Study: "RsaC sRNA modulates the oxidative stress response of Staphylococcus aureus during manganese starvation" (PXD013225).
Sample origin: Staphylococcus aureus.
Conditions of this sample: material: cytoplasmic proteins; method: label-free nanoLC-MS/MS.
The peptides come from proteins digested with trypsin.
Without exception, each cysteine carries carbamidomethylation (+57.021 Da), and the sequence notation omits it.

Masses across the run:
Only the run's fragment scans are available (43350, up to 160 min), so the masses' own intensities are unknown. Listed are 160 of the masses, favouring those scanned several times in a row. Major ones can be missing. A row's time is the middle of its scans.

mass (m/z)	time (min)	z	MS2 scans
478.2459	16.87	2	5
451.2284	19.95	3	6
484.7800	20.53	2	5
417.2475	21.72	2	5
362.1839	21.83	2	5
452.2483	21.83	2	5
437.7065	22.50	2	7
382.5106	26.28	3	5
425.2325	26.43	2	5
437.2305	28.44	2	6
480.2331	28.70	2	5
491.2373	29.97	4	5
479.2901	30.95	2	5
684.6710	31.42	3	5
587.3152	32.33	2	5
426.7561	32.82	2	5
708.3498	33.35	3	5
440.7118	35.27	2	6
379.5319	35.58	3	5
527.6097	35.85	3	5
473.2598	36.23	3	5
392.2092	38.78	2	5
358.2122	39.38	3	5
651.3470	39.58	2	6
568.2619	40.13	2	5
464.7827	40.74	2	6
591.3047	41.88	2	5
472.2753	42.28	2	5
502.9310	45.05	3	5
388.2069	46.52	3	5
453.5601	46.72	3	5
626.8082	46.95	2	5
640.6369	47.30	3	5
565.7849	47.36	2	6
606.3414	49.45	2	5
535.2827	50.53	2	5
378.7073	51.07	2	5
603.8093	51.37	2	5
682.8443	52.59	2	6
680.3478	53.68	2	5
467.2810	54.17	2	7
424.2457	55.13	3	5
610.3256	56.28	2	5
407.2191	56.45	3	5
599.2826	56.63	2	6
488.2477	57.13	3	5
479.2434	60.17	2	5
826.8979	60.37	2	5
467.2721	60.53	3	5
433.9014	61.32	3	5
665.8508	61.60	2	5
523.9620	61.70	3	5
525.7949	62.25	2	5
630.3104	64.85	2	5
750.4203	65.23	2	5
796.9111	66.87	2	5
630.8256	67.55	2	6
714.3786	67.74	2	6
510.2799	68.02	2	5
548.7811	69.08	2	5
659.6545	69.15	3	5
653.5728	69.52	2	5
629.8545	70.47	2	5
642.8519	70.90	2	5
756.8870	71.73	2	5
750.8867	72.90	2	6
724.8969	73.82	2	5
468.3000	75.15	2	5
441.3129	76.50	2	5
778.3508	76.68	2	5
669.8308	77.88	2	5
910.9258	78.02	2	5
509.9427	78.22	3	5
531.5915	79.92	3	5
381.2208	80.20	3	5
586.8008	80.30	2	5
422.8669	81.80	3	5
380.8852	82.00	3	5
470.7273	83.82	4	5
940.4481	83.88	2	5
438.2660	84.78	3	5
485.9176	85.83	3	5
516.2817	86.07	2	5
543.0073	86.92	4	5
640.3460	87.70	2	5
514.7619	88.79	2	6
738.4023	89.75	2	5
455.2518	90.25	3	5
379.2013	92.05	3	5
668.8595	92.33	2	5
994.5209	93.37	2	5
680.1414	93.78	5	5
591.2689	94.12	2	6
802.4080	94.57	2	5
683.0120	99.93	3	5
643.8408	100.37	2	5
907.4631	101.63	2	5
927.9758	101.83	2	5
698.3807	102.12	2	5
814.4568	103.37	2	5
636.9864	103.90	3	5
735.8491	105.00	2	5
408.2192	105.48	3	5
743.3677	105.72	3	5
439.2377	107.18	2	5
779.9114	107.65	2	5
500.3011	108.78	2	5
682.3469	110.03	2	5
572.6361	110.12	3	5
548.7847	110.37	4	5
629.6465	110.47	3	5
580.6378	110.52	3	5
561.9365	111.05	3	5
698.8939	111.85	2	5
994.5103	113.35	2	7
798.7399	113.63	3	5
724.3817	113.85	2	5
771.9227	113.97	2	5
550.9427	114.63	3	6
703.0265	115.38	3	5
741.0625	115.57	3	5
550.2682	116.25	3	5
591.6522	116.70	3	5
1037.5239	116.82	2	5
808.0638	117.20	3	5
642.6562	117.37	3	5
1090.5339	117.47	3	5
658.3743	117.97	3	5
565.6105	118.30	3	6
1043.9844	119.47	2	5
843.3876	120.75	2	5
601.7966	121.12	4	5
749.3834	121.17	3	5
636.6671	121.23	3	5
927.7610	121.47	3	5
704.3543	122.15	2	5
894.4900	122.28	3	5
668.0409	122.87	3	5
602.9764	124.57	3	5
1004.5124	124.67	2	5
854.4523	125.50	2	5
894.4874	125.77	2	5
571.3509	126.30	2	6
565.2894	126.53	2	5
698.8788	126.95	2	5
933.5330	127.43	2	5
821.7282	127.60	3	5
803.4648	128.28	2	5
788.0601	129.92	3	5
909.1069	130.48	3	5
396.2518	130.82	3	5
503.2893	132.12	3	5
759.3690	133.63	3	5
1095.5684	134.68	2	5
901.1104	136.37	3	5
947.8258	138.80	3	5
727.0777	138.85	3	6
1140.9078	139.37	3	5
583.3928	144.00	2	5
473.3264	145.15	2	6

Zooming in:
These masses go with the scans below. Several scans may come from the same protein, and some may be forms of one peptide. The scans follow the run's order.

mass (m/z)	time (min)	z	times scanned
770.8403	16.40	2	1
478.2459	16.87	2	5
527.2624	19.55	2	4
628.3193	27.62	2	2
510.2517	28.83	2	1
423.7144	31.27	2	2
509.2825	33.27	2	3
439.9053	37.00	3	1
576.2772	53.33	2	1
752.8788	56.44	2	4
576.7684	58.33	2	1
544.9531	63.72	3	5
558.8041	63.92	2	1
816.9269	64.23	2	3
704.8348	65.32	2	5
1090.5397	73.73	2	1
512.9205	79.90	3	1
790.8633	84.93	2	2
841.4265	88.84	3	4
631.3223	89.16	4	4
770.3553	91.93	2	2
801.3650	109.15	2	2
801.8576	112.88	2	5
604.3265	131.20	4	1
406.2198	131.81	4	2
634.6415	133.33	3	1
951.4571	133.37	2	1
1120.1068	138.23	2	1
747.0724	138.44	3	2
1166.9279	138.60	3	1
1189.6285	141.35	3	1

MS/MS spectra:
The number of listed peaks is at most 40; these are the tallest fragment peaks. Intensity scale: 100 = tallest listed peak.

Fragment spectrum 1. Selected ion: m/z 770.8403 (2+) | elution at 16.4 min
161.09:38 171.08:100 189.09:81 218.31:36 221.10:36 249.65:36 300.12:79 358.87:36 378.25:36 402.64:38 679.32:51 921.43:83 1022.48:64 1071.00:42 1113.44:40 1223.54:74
Proposed sequence: STESNTNQDTNTTK, good, 90%
Peaks accounted for:
161.09,a2
171.08,b2-18
189.09,b2
300.12,b3-18
679.32,y6
921.43,y8
1022.48,y9
1223.54,y11

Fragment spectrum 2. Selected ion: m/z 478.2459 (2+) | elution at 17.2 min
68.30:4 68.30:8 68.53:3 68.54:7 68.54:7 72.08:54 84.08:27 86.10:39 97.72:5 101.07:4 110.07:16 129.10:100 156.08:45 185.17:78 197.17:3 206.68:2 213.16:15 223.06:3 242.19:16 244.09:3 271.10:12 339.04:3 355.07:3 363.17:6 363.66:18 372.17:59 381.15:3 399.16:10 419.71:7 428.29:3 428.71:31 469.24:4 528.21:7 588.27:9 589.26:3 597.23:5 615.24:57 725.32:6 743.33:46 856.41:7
Proposed sequence: VLKSEQDH, firm, 99%
Peaks accounted for:
72.08,V immonium
84.08,K-17 immonium
86.10,L/I immonium
101.07,Q immonium
110.07,H immonium
156.08,y1
185.17,a2
213.16,b2
242.19,internal-LK
244.09,internal-QD
271.10,y2
363.17,y6-18^2
363.66,y6-17^2
372.17,y6^2
381.15,y3-18
399.16,y3
419.71,y7-18^2
428.29,b4
428.71,y7^2
469.24,precursor-18^2
528.21,y4
597.23,y5-18
615.24,y5
725.32,y6-18
743.33,y6

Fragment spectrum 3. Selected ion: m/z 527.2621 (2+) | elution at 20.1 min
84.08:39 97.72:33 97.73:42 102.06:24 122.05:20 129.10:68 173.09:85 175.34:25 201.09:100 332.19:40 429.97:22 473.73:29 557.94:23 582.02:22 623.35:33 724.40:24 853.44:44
Proposed sequence: AEETYKGQK, firm, 99%
Peaks accounted for:
84.08,K-17 immonium
102.06,E immonium
129.10,y1-18
173.09,a2
201.09,b2
332.19,y3
623.35,y5
724.40,y6
853.44,y7

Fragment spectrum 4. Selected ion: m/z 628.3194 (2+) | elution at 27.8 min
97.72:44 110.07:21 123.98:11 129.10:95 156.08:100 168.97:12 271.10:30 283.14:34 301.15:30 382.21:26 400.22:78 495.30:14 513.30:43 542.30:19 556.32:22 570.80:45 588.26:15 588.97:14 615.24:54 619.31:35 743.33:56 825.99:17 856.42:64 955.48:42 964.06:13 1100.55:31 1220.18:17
Relative to scan 2, the neutral mass is about 300.15 Da heavier. Shared peaks include that scan's y1, y2, y5 and y6. Shifted by that mass: that scan's b2 to 513.30 (b5 here).
Proposed sequence: N(deam)GKVLKSEQDH, firm, 99%
Peaks accounted for:
110.07,H immonium
156.08,y1
271.10,y2
283.14,b3-18
301.15,b3
382.21,b4-18
400.22,b4
513.30,b5
542.30,y9^2
570.80,y10^2
615.24,y5
619.31,precursor-18^2
743.33,y6
856.42,y7
955.48,y8
1100.55,b10

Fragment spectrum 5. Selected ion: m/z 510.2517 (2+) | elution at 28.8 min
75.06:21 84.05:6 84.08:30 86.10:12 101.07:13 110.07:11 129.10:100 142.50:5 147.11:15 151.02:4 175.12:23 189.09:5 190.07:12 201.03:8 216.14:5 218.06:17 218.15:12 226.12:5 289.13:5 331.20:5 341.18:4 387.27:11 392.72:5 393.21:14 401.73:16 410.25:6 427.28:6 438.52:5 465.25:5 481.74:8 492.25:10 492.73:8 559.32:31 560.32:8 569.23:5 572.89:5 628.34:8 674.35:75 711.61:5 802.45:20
Proposed sequence: GCKN(deam)GDIVR, firm, 99%
Peaks accounted for:
84.08,K-17 immonium
86.10,L/I immonium
175.12,y1
190.07,a2
218.06,b2
289.13,internal-CK
387.27,y3
392.72,y7-18^2
393.21,y7-17^2
401.73,y7^2
481.74,y8^2
559.32,y5
674.35,y6
802.45,y7

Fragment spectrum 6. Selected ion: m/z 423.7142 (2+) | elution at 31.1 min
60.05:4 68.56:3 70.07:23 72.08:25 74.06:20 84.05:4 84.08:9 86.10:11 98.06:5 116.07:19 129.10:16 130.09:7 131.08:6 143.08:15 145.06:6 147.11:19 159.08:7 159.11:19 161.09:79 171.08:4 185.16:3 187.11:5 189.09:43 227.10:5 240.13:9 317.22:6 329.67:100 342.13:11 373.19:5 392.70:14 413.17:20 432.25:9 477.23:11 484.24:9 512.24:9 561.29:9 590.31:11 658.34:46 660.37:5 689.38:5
Proposed sequence: TSPEDAVK, firm, 99%
Peaks accounted for:
60.05,S immonium
70.07,P immonium
72.08,V immonium
74.06,a1
84.05,E-18 immonium
84.08,K-17 immonium
129.10,y1-18
130.09,y1-17
147.11,y1
161.09,a2
171.08,b2-18
189.09,b2
227.10,internal-PE
317.22,y3
329.67,y6^2
342.13,internal-PED
373.19,y7^2
413.17,internal-PEDA
432.25,y4
512.24,internal-PEDAV
561.29,y5
658.34,y6

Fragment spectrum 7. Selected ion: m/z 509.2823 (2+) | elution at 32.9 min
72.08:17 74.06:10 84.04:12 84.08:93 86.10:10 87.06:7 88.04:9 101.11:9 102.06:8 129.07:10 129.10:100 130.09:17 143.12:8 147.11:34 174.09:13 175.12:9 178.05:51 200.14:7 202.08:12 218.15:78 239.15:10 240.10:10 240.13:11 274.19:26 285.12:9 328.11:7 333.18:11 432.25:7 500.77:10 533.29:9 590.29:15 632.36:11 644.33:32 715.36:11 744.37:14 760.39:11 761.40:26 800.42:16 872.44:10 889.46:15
Proposed sequence: KQEVTVDAK, firm, 99%
Peaks accounted for:
72.08,V immonium
74.06,T immonium
84.04,E-18 immonium
84.08,K-17 immonium
88.04,D immonium
101.11,a1
102.06,E immonium
129.10,y1-18
130.09,y1-17
147.11,y1
200.14,y2-18
218.15,y2
239.15,b2-18
240.13,b2-17
333.18,y3
432.25,y4
500.77,precursor-17^2
533.29,y5
632.36,y6
761.40,y7
800.42,b7
872.44,y8-17
889.46,y8

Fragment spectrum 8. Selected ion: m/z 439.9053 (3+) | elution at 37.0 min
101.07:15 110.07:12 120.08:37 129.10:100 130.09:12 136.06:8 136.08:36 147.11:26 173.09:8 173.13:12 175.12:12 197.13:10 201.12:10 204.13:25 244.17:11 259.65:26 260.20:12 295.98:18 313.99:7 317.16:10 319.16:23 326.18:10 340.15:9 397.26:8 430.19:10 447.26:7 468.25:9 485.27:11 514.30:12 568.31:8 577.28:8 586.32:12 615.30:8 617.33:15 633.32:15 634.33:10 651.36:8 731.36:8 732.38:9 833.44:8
Compared with scan 7, the neutral mass is about 300.14 Da heavier. Shared peaks include scan 7's y1. Shifted by that mass: that scan's y3 to 633.32 (y6 here), y4 to 732.38 (y7 here), y5 to 833.44 (y8 here).
Proposed sequence: KQEVTVDAKN(deam)GK, firm, 99%
Peaks accounted for:
101.07,Q immonium
129.10,y1-18
130.09,y1-17
147.11,y1
204.13,y2
259.65,y5^2
317.16,y6^2
319.16,y3
430.19,internal-DAKN(deam)
447.26,y4
468.25,b4-17
485.27,b4
568.31,b5-18
586.32,b5
615.30,y6-18
633.32,y6
732.38,y7
833.44,y8

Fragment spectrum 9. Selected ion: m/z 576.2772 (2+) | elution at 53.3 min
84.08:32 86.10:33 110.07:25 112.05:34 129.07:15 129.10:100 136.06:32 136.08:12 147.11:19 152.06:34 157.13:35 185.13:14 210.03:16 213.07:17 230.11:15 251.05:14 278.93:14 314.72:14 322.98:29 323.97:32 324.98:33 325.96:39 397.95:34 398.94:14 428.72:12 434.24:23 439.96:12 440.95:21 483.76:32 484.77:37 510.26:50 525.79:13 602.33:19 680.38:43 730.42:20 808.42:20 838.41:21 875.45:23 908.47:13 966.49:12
Proposed sequence: AGDGGNGITAYR, good, 90%
Peaks accounted for:
86.10,L/I immonium
129.07,b2
136.08,Y immonium
510.26,y4
680.38,y6
908.47,y9

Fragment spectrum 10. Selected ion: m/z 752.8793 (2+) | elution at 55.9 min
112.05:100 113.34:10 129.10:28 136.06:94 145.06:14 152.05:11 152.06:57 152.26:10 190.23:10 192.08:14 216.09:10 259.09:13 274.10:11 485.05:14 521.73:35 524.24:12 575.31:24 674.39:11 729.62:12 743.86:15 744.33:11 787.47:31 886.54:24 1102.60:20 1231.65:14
Proposed sequence: SGEESEVLVADKNK, firm, 99%
Peaks accounted for:
129.10,y1-18
145.06,b2
274.10,b3
575.31,y5
674.39,y6
787.47,y7
886.54,y8
1102.60,y10
1231.65,y11

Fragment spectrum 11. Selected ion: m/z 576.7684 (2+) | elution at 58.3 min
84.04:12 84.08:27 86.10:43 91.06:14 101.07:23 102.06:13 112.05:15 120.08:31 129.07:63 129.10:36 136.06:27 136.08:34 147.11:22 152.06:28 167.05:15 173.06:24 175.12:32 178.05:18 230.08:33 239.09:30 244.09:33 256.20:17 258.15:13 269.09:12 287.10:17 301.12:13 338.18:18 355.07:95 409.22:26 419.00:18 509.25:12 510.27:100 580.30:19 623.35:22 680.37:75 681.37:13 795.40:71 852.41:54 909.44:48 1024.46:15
Compared with scan 9, this peptide measures about 0.98 Da heavier. The peaks in common include that scan's b2, y4 and y6. Moved by the same mass: that scan's y9 to 909.44.
Proposed sequence: AGDGGN(deam)GITAYR, firm, 99%
Peaks accounted for:
86.10,L/I immonium
101.07,a2
129.07,b2
136.08,Y immonium
173.06,internal-GD
175.12,y1
230.08,internal-GDG
244.09,b3
287.10,internal-GDGG
301.12,b4
338.18,y2
409.22,y3
510.27,y4
623.35,y5
680.37,y6
795.40,y7
852.41,y8
909.44,y9
1024.46,y10

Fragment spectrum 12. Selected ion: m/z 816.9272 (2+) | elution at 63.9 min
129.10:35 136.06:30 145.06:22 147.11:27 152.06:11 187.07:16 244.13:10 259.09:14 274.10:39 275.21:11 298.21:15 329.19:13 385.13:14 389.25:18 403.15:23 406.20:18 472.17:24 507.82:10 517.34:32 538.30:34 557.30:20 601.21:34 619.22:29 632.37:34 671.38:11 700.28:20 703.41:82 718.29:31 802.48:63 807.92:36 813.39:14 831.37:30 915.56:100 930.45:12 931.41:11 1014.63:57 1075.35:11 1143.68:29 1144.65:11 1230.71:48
Relative to scan 10, the neutral mass is about 128.10 Da heavier. Recurring here: scan 10's b2 and b3. Shifted by that mass: that scan's y5 to 703.41 (y6 here), y6 to 802.48 (y7 here), y7 to 915.56 (y8 here), y8 to 1014.63 (y9 here), y10 to 1230.71 (y11 here).
Proposed sequence: SGEESEVLVADKNKK, firm, 99%
Peaks accounted for:
129.10,y1-18
145.06,b2
147.11,y1
187.07,internal-GE
259.09,internal-EE
274.10,b3
275.21,y2
385.13,b4-18
389.25,y3
403.15,b4
472.17,b5-18
507.82,y9^2
517.34,y4
601.21,b6-18
619.22,b6
632.37,y5
671.38,y12-18^2
700.28,b7-18
703.41,y6
718.29,b7
802.48,y7
807.92,precursor-18^2
831.37,b8
915.56,y8
930.45,b9
1014.63,y9
1143.68,y10
1230.71,y11

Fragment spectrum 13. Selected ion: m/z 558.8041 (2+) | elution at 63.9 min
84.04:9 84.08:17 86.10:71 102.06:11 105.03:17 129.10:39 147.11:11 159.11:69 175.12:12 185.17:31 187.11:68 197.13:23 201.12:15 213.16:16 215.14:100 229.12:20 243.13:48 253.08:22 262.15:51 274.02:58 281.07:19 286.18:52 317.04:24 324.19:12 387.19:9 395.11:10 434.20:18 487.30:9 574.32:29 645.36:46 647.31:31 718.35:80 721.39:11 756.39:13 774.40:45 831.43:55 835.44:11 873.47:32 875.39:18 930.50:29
Proposed sequence: SVVIANVGDSR, firm, 99%
Peaks accounted for:
86.10,L/I immonium
159.11,a2
175.12,y1
185.17,internal-VI-28
187.11,b2
213.16,internal-VI
262.15,y2
286.18,b3
434.20,y4
647.31,y6
718.35,y7
831.43,y8
930.50,y9

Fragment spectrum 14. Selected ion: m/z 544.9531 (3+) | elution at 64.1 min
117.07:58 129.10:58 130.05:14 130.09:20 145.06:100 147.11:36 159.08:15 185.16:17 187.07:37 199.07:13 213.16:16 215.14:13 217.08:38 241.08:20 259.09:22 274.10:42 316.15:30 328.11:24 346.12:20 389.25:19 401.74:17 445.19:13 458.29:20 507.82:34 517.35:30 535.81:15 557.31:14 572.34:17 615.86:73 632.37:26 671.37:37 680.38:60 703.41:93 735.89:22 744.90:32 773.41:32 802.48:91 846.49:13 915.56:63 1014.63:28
The same neutral mass as scan 12, in a different charge state and at about the same time. Recurring here: scan 12's y3, y4, y5, y6, y7, y8, y9 and y9^2.
Proposed sequence: SGEESEVLVADKNKK, firm, 99%
Peaks accounted for:
117.07,a2
129.10,y1-18
130.09,y1-17
145.06,b2
147.11,y1
159.08,internal-GE-28
185.16,internal-VL-28
187.07,internal-GE
199.07,internal-ES-18
213.16,internal-VL
217.08,internal-ES
241.08,internal-EE-18
259.09,internal-EE
274.10,b3
316.15,internal-SEV
328.11,internal-EES-18
346.12,internal-EES
389.25,y3
401.74,y7^2
445.19,internal-ESEV
458.29,y8^2
507.82,y9^2
517.35,y4
572.34,y10^2
615.86,y11^2
632.37,y5
671.37,y12-18^2
680.38,y12^2
703.41,y6
735.89,y13-18^2
744.90,y13^2
773.41,y14^2
802.48,y7
915.56,y8
1014.63,y9

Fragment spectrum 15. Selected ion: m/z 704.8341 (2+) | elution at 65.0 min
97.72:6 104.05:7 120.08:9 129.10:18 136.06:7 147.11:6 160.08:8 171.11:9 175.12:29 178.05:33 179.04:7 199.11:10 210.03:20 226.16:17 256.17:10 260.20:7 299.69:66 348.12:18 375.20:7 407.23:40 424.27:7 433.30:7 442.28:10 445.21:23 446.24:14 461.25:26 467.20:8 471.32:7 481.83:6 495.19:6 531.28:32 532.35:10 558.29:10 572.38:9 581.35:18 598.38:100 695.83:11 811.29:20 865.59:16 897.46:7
Proposed sequence: MTDFNSDPAVRR, good, 90%
Peaks accounted for:
104.05,M immonium
120.08,F immonium
175.12,y1
348.12,b3
424.27,internal-PAVR
467.20,a4
495.19,b4
531.28,y9^2
581.35,y5-17
598.38,y5
695.83,precursor-18^2
811.29,b7
897.46,y8-17

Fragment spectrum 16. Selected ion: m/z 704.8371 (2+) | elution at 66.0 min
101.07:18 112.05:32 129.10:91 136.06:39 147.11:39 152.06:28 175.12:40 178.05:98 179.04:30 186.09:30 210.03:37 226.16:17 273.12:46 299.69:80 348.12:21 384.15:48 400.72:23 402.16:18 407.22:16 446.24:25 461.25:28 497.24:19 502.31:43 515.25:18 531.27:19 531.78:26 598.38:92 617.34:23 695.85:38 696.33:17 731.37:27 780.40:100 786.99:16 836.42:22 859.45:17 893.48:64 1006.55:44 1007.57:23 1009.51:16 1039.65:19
Same precursor as scan 15. Recurring here: scan 15's b3, y1 and y5.
Proposed sequence: MTDFNSDPAVRR, good, 90%
Peaks accounted for:
175.12,y1
348.12,b3
400.72,y7^2
598.38,y5
Probable co-eluting peptide: ESGQLIYDAQRK/2 at m/z 704.37, with y1 147.11, b4 402.16, y4 502.31, b5 515.25, y5 617.34, y6 780.40, y7 893.48

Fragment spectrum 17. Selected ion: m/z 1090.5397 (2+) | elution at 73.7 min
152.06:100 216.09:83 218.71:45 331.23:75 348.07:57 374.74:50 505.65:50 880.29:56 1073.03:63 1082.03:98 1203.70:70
Proposed sequence: STESNTNQDTNTTKDVIALK, tentative, 60%
Peaks accounted for:
331.23,y3
1082.03,precursor-17^2
1203.70,y11

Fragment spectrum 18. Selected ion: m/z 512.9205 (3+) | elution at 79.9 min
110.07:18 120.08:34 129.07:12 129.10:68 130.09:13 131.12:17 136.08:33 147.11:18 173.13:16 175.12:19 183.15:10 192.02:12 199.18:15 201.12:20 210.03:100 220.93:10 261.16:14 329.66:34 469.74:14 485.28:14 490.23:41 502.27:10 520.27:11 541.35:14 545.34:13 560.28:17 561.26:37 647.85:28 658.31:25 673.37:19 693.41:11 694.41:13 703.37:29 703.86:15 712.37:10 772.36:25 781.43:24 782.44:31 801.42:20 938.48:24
Proposed sequence: EKYVPFGGPAGGDGGK picked at isotope +1, firm, 99%
Peaks accounted for:
120.08,F immonium
129.10,y1-18
130.09,y1-17
136.08,Y immonium
147.11,y1
261.16,y3
329.66,y8^2
490.23,y6
502.27,b4-18
520.27,b4
561.26,y7
658.31,y8
703.86,y15^2
772.36,y10

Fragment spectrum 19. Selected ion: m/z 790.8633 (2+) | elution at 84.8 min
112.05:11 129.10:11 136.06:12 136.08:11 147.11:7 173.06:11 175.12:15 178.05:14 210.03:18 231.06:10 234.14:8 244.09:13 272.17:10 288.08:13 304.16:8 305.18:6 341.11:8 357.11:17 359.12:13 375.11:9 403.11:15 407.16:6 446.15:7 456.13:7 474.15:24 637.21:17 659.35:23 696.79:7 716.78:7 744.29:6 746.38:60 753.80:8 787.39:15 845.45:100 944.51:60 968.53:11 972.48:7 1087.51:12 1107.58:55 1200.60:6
Proposed sequence: DDDGAYVVSGNAIER, firm, 98%
Peaks accounted for:
136.08,Y immonium
173.06,internal-DG
175.12,y1
231.06,b2
244.09,internal-DGA
288.08,internal-DDG
304.16,y2
359.12,internal-DDGA
375.11,a4
403.11,b4
407.16,internal-DGAY
446.15,a5
456.13,b5-18
474.15,b5
637.21,b6
659.35,y6
746.38,y7
845.45,y8
944.51,y9
1107.58,y10

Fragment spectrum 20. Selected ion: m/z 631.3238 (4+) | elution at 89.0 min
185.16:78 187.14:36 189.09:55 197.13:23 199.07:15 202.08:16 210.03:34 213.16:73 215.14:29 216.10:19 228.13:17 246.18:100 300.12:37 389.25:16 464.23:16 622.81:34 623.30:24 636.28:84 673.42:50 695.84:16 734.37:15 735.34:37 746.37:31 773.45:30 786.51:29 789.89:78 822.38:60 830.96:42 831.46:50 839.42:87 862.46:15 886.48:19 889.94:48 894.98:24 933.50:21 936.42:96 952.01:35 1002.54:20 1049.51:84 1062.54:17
Proposed sequence: STESNTNQDTNTTKDVIALKDVK, good, 90%
Peaks accounted for:
189.09,b2
246.18,y2
300.12,b3-18
673.42,y6
773.45,y14^2
786.51,y7
830.96,y15^2
831.46,y15^2 13C
886.48,y16-17^2
894.98,y16^2
952.01,y17^2
1002.54,y18^2

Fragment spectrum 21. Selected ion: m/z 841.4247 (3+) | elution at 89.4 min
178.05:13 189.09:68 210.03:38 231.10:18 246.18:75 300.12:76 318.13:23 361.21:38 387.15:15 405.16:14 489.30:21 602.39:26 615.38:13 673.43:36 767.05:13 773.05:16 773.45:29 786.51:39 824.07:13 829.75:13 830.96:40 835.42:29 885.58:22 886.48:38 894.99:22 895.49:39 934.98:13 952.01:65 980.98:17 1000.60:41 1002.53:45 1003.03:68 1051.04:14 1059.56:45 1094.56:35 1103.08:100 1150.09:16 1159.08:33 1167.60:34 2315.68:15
Same neutral mass as scan 20, in a different charge state and at about the same time. The peaks in common include scan 20's y2, y6, y7, y14^2, y15^2, y16^2, y17^2 and y18^2.
Proposed sequence: STESNTNQDTNTTKDVIALKDVK, firm, 99%
Peaks accounted for:
189.09,b2
231.10,internal-TE
246.18,y2
300.12,b3-18
318.13,b3
361.21,y3
387.15,b4-18
405.16,b4
489.30,y4
602.39,y5
615.38,y11^2
673.43,y6
773.45,y14^2
786.51,y7
830.96,y15^2
835.42,precursor-18^3
885.58,y8
886.48,y16-17^2
894.99,y16^2
895.49,y16^2 13C
952.01,y17^2
1000.60,y9
1002.53,y18^2
1003.03,y18^2 13C
1051.04,y19-17^2
1059.56,y19^2
1094.56,y20-17^2
1103.08,y20^2
1159.08,y21-17^2
1167.60,y21^2

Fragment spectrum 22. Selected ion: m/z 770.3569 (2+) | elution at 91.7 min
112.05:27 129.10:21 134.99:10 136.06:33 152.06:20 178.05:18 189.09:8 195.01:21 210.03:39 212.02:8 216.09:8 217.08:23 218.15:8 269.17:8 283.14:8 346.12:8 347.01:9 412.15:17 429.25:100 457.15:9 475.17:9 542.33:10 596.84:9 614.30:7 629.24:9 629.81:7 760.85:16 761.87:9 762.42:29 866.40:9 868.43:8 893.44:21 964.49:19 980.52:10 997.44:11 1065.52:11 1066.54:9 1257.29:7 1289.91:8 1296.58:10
Proposed sequence: TDEETAMGYIPNAK, firm, 99%
Peaks accounted for:
129.10,y1-18
189.09,a2
217.08,b2
218.15,y2
283.14,internal-PNA
346.12,b3
429.25,y4
457.15,b4-18
475.17,b4
542.33,y5
629.24,b6-18
762.42,y7
893.44,y8
964.49,y9

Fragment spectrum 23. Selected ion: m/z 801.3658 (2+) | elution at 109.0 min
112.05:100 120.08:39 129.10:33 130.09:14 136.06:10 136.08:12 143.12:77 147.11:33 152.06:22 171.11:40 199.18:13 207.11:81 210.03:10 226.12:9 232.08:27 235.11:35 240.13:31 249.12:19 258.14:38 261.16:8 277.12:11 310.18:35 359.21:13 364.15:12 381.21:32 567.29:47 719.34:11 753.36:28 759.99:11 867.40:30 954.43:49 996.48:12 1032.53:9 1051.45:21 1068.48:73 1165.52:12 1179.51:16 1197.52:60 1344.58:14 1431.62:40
Proposed sequence: GISFENSNGEWAYK, firm, 99%
Peaks accounted for:
120.08,F immonium
129.10,y1-18
130.09,y1-17
136.08,Y immonium
143.12,a2
147.11,y1
171.11,b2
207.11,internal-SF-28
235.11,internal-SF
240.13,b3-18
249.12,internal-FE-28
258.14,b3
277.12,internal-FE
310.18,y2
364.15,internal-SFE
381.21,y3
567.29,y4
753.36,y6
867.40,y7
954.43,y8
1051.45,y9-17
1068.48,y9
1179.51,y10-18
1197.52,y10
1344.58,y11
1431.62,y12

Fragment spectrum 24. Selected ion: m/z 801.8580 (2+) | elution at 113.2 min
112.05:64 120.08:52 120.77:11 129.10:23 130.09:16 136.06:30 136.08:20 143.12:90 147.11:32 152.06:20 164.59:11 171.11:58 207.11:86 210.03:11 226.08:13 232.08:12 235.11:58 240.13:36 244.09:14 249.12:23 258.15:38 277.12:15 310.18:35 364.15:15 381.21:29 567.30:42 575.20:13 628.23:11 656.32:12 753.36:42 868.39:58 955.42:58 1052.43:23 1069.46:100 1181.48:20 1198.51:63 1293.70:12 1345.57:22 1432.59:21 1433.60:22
Compared with scan 23, this peptide measures about 0.98 Da heavier. Recurring here: that scan's b2, b3, y1, y2, y3, y4 and y6. Shifted by that mass: that scan's y7 to 868.39, y8 to 955.42, y9 to 1069.46, y10 to 1198.51, y11 to 1345.57.
Proposed sequence: GISFENSN(deam)GEWAYK, firm, 99%
Peaks accounted for:
120.08,F immonium
129.10,y1-18
130.09,y1-17
136.08,Y immonium
143.12,a2
147.11,y1
171.11,b2
207.11,internal-SF-28
226.08,internal-EN-18
235.11,internal-SF
240.13,b3-18
244.09,internal-EN
249.12,internal-FE-28
258.15,b3
277.12,internal-FE
310.18,y2
364.15,internal-SFE
381.21,y3
567.30,y4
753.36,y6
868.39,y7
955.42,y8
1052.43,y9-17
1069.46,y9
1181.48,y10-17
1198.51,y10
1345.57,y11

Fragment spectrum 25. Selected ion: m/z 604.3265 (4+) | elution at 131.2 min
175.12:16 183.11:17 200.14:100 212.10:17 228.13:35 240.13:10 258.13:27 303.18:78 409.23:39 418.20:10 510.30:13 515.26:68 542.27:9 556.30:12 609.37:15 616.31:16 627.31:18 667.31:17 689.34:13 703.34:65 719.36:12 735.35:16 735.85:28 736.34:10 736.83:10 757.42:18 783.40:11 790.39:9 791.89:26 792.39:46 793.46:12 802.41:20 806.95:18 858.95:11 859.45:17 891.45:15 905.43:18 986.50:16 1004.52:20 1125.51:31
Proposed sequence: IGAYHFTTIKPNLGVVSTPDQR, firm, 99%
Peaks accounted for:
175.12,y1
212.10,internal-PN
258.13,y4^2
303.18,y2
418.20,y3
515.26,y4
542.27,b5
616.31,y5
689.34,b6
703.34,y6
757.42,b14^2
790.39,b7
802.41,y7
806.95,b15^2
986.50,b9-18
1004.52,b9
Probable co-eluting peptide: NIISEKGYGEYFPHR/3 at m/z 603.97, with b2 228.13, y3 409.23, y4 556.30, y5 719.36, y7 905.43, y9 1125.51

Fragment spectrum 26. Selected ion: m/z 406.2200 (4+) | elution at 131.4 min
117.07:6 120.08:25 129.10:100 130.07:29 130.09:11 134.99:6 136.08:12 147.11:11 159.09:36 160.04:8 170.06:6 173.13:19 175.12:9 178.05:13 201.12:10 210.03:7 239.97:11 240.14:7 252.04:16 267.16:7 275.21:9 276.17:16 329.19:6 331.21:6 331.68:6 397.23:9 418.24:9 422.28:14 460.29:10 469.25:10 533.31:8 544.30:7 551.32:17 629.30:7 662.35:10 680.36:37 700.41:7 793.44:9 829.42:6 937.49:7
Proposed sequence: IKEQWGSLEEFKK, firm, 99%
Peaks accounted for:
120.08,F immonium
129.10,y1-18
130.09,y1-17
147.11,y1
159.09,W immonium
173.13,internal-SL-28
201.12,internal-SL
267.16,y4-18^2
275.21,y2
276.17,internal-FK
331.68,y5-18^2
397.23,y6^2
422.28,y3
469.25,y8^2
533.31,y4-18
551.32,y4
662.35,y5-18
680.36,y5
793.44,y6
829.42,b7
937.49,y8

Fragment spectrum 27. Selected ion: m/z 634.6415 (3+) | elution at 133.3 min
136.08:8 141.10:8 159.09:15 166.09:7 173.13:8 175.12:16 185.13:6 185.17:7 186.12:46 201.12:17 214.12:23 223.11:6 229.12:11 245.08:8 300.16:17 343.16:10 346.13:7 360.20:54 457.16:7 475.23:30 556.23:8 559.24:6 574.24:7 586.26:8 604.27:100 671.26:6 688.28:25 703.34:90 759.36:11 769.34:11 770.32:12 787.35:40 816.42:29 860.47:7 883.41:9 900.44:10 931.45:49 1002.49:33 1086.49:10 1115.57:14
Proposed sequence: NVETDEVLADLVEDGQR, firm, 99%
Peaks accounted for:
175.12,y1
185.13,internal-LA
186.12,a2
201.12,internal-VE-28
214.12,b2
229.12,internal-VE
245.08,internal-DE
300.16,internal-LAD
343.16,b3
346.13,internal-ETD
360.20,y3
475.23,y4
559.24,b5
586.26,y5-18
604.27,y5
671.26,b6-17
688.28,b6
703.34,y6
769.34,b7-18
770.32,b7-17
787.35,b7
816.42,y7
883.41,b8-17
900.44,b8
931.45,y8
1002.49,y9
1086.49,b10
1115.57,y10

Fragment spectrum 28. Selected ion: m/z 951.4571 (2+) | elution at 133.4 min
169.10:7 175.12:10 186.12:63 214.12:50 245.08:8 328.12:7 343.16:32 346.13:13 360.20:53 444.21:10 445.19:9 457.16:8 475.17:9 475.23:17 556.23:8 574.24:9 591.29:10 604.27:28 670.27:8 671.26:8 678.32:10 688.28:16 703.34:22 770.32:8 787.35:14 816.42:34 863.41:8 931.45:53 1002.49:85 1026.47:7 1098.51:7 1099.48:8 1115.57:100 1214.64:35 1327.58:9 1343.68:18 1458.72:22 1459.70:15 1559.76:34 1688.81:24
The same neutral mass as scan 27, in a different charge state and at about the same time. The peaks in common include that scan's y3, y4, y5, y6, y7, y8, y9 and y10.
Proposed sequence: NVETDEVLADLVEDGQR, firm, 99%
Peaks accounted for:
175.12,y1
186.12,a2
214.12,b2
245.08,internal-DE
328.12,internal-ETD-18
343.16,b3
346.13,internal-ETD
360.20,y3
444.21,b4
445.19,internal-VETD
475.17,internal-ETDE
475.23,y4
604.27,y5
670.27,b6-18
671.26,b6-17
688.28,b6
703.34,y6
770.32,b7-17
787.35,b7
816.42,y7
931.45,y8
1002.49,y9
1115.57,y10
1214.64,y11
1343.68,y12
1458.72,y13
1559.76,y14
1688.81,y15

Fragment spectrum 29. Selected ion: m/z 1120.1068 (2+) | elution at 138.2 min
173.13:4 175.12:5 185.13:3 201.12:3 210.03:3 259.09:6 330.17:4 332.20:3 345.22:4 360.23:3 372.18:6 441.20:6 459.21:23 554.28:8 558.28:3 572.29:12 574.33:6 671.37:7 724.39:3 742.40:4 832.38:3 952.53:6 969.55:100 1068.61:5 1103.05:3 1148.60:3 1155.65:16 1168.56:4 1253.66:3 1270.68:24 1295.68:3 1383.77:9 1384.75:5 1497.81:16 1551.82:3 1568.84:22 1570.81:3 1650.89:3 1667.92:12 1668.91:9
Proposed sequence: SIEEIVANLDSVPANIQTAVR, good, 90%
Peaks accounted for:
173.13,a2
175.12,y1
201.12,b2
259.09,internal-EE
330.17,b3
345.22,y3
372.18,internal-IEE
441.20,b4-18
459.21,b4
554.28,b5-18
572.29,b5
574.33,y5
671.37,b6
724.39,b7-18
742.40,b7
952.53,y9-17
969.55,y9
1068.61,y10
1155.65,y11
1253.66,y12-17
1270.68,y12
1383.77,y13
1497.81,y14
1551.82,y15-17
1568.84,y15
1650.89,y16-17
1667.92,y16

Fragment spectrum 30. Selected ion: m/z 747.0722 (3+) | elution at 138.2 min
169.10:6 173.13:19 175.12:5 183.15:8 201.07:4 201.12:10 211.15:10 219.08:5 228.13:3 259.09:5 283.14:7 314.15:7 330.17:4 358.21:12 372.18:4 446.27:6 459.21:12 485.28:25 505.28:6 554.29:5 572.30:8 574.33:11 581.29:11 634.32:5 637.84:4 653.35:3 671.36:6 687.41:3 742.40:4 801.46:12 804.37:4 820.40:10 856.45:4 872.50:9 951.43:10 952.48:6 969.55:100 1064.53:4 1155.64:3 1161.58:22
Same neutral mass as scan 29, at another charge and at about the same time. Shared peaks include scan 29's b4, b5, b6, b7, y1, y5, y9 and y11.
Proposed sequence: SIEEIVANLDSVPANIQTAVR, firm, 99%
Peaks accounted for:
169.10,internal-PA
173.13,a2
175.12,y1
201.12,b2
228.13,internal-NL
259.09,internal-EE
283.14,internal-PAN
330.17,b3
372.18,internal-IEE
446.27,y4
459.21,b4
485.28,y9^2
554.29,b5-18
572.30,b5
574.33,y5
653.35,b6-18
671.36,b6
687.41,y6
742.40,b7
801.46,y7
856.45,b8
872.50,y8
969.55,y9
1155.64,y11

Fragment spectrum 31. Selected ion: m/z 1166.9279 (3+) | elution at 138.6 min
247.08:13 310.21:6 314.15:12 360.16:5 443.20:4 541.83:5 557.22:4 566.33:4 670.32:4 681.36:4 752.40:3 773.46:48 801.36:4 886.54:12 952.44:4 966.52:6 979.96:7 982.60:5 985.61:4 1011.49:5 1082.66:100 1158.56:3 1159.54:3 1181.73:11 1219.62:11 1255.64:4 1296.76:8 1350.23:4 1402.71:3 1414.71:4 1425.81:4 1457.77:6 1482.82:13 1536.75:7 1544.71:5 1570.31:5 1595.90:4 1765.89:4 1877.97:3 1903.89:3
Proposed sequence: MDLPESQDNLNLFKEEIGEDVPVIPVSTITR, good, 90%
Peaks accounted for:
247.08,b2
310.21,internal-PVI
360.16,b3
541.83,y10^2
557.22,internal-PESQD
773.46,y7
801.36,b7
886.54,y8
952.44,b16^2
985.61,y9
1082.66,y10
1159.54,b20^2
1181.73,y11
1296.76,y12
1425.81,y13
1482.82,y14
1570.31,y28^2
1595.90,y15
1903.89,b16
Probable co-eluting peptide: GQQINEGDFAPDFTVLDNDLNQVTLADYAGKK/3 at m/z 1166.24, with b3 314.15, y5 566.33, b6 670.32, y6 681.36, y7 752.40, y9 966.52, y17 1877.97

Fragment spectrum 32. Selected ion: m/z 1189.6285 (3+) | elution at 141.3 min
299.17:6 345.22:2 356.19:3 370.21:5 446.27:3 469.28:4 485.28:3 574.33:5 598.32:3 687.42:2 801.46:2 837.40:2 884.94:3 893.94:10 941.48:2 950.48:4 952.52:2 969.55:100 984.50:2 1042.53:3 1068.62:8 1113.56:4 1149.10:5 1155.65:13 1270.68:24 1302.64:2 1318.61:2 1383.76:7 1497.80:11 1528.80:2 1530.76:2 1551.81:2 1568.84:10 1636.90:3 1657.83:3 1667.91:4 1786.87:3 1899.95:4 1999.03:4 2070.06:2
Relative to scan 29, the neutral mass is about 1327.66 Da heavier. Recurring here: scan 29's y9, y10, y11, y12, y13, y14, y15 and y16. Moved by the same mass: that scan's b2 to 1528.80 (b15 here), b3 to 1657.83 (b16 here), b4 to 1786.87 (b17 here), b5 to 1899.95 (b18 here), b6 to 1999.03 (b19 here).
Proposed sequence: LNAAVEGTDLESKSIEEIVANLDSVPANIQTAVR, firm, 99%
Peaks accounted for:
299.17,b3
345.22,y3
356.19,internal-NIQ
370.21,b4
446.27,y4
469.28,b5
574.33,y5
598.32,b6
687.42,y6
801.46,y7
884.94,b17-18^2
893.94,b17^2
941.48,b18-18^2
950.48,b18^2
952.52,y9-17
969.55,y9
984.50,b10
1068.62,y10
1149.10,b22^2
1155.65,y11
1270.68,y12
1383.76,y13
1497.80,y14
1528.80,b15
1551.81,y15-17
1568.84,y15
1657.83,b16
1667.91,y16
1786.87,b17
1899.95,b18
1999.03,b19
2070.06,b20

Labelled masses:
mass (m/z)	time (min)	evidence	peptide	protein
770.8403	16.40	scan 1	STESNTNQDTNTTK	PepSY domain-containing protein (A0A898CQY4)
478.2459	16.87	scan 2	VLKSEQDH	PepSY domain-containing protein (A0A898CQY4)
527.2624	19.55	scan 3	AEETYKGQK	PepSY domain-containing protein (A0A898CQY4)
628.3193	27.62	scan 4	N(deam)GKVLKSEQDH	PepSY domain-containing protein (A0A898CQY4)
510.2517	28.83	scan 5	GCKN(deam)GDIVR	obg
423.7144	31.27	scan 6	TSPEDAVK	PepSY domain-containing protein (A0A898CQY4)
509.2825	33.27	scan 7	KQEVTVDAK	PepSY domain-containing protein (A0A898CQY4)
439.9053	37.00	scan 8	KQEVTVDAKN(deam)GK	PepSY domain-containing protein (A0A898CQY4)
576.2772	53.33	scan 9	AGDGGNGITAYR	obg
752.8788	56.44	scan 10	SGEESEVLVADKNK	PepSY domain-containing protein (A0A898CQY4)
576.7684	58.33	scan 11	AGDGGN(deam)GITAYR	obg
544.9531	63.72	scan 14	SGEESEVLVADKNKK	PepSY domain-containing protein (A0A898CQY4)
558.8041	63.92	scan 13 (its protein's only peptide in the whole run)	SVVIANVGDSR	protein-serine/threonine phosphatase (A0A641AAG6) (rests on one peptide)
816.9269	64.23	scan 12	SGEESEVLVADKNKK	PepSY domain-containing protein (A0A898CQY4)
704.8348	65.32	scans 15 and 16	MTDFNSDPAVRR	obg
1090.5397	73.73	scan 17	STESNTNQDTNTTKDVIALK (uncertain)	PepSY domain-containing protein (A0A898CQY4), if the peptide is right
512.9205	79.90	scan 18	EKYVPFGGPAGGDGGK picked at isotope +1	obg
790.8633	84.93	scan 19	DDDGAYVVSGNAIER	obg
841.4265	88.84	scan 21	STESNTNQDTNTTKDVIALKDVK	PepSY domain-containing protein (A0A898CQY4)
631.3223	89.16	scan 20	STESNTNQDTNTTKDVIALKDVK	PepSY domain-containing protein (A0A898CQY4)
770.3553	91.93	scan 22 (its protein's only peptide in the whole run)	TDEETAMGYIPNAK	Rhodanese-like domain protein (A0A166N385) (rests on one peptide)
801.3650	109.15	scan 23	GISFENSNGEWAYK	PepSY domain-containing protein (A0A898CQY4)
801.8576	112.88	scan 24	GISFENSN(deam)GEWAYK	PepSY domain-containing protein (A0A898CQY4)
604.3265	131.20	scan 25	IGAYHFTTIKPNLGVVSTPDQR	obg
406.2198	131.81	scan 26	IKEQWGSLEEFKK	sodA
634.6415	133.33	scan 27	NVETDEVLADLVEDGQR	obg
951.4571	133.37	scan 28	NVETDEVLADLVEDGQR	obg
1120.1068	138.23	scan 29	SIEEIVANLDSVPANIQTAVR	sodA
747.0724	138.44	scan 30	SIEEIVANLDSVPANIQTAVR	sodA
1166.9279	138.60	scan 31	MDLPESQDNLNLFKEEIGEDVPVIPVSTITR	obg
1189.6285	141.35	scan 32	LNAAVEGTDLESKSIEEIVANLDSVPANIQTAVR	sodA

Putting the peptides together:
- Scans 1, 2, 3, 4, 6, 7, 8, 10, 12, 14, 20, 21, 23 and 24: 11 peptides of PepSY domain-containing protein (JX572_01760, A0A898CQY4). These scans cover residues 30-60, 62-70, 73-86, 92-106 and 171-190 of its 190 residues. Scan 17 may belong here too.
- Scans 5, 9, 11, 15, 16, 18, 19, 25, 27, 28 and 31: 8 peptides of GTPase Obg (obg, Q99TK9). These scans cover residues 12-23, 25-40, 97-113, 185-206, 284-314, 365-379, 383-394 and 412-420 of its 430 residues.
- Scans 26, 29, 30 and 32: 3 peptides of Superoxide dismutase [Mn/Fe] 1 (sodA, P0A0J1). These scans cover residues 39-72 and 102-114 of its 199 residues.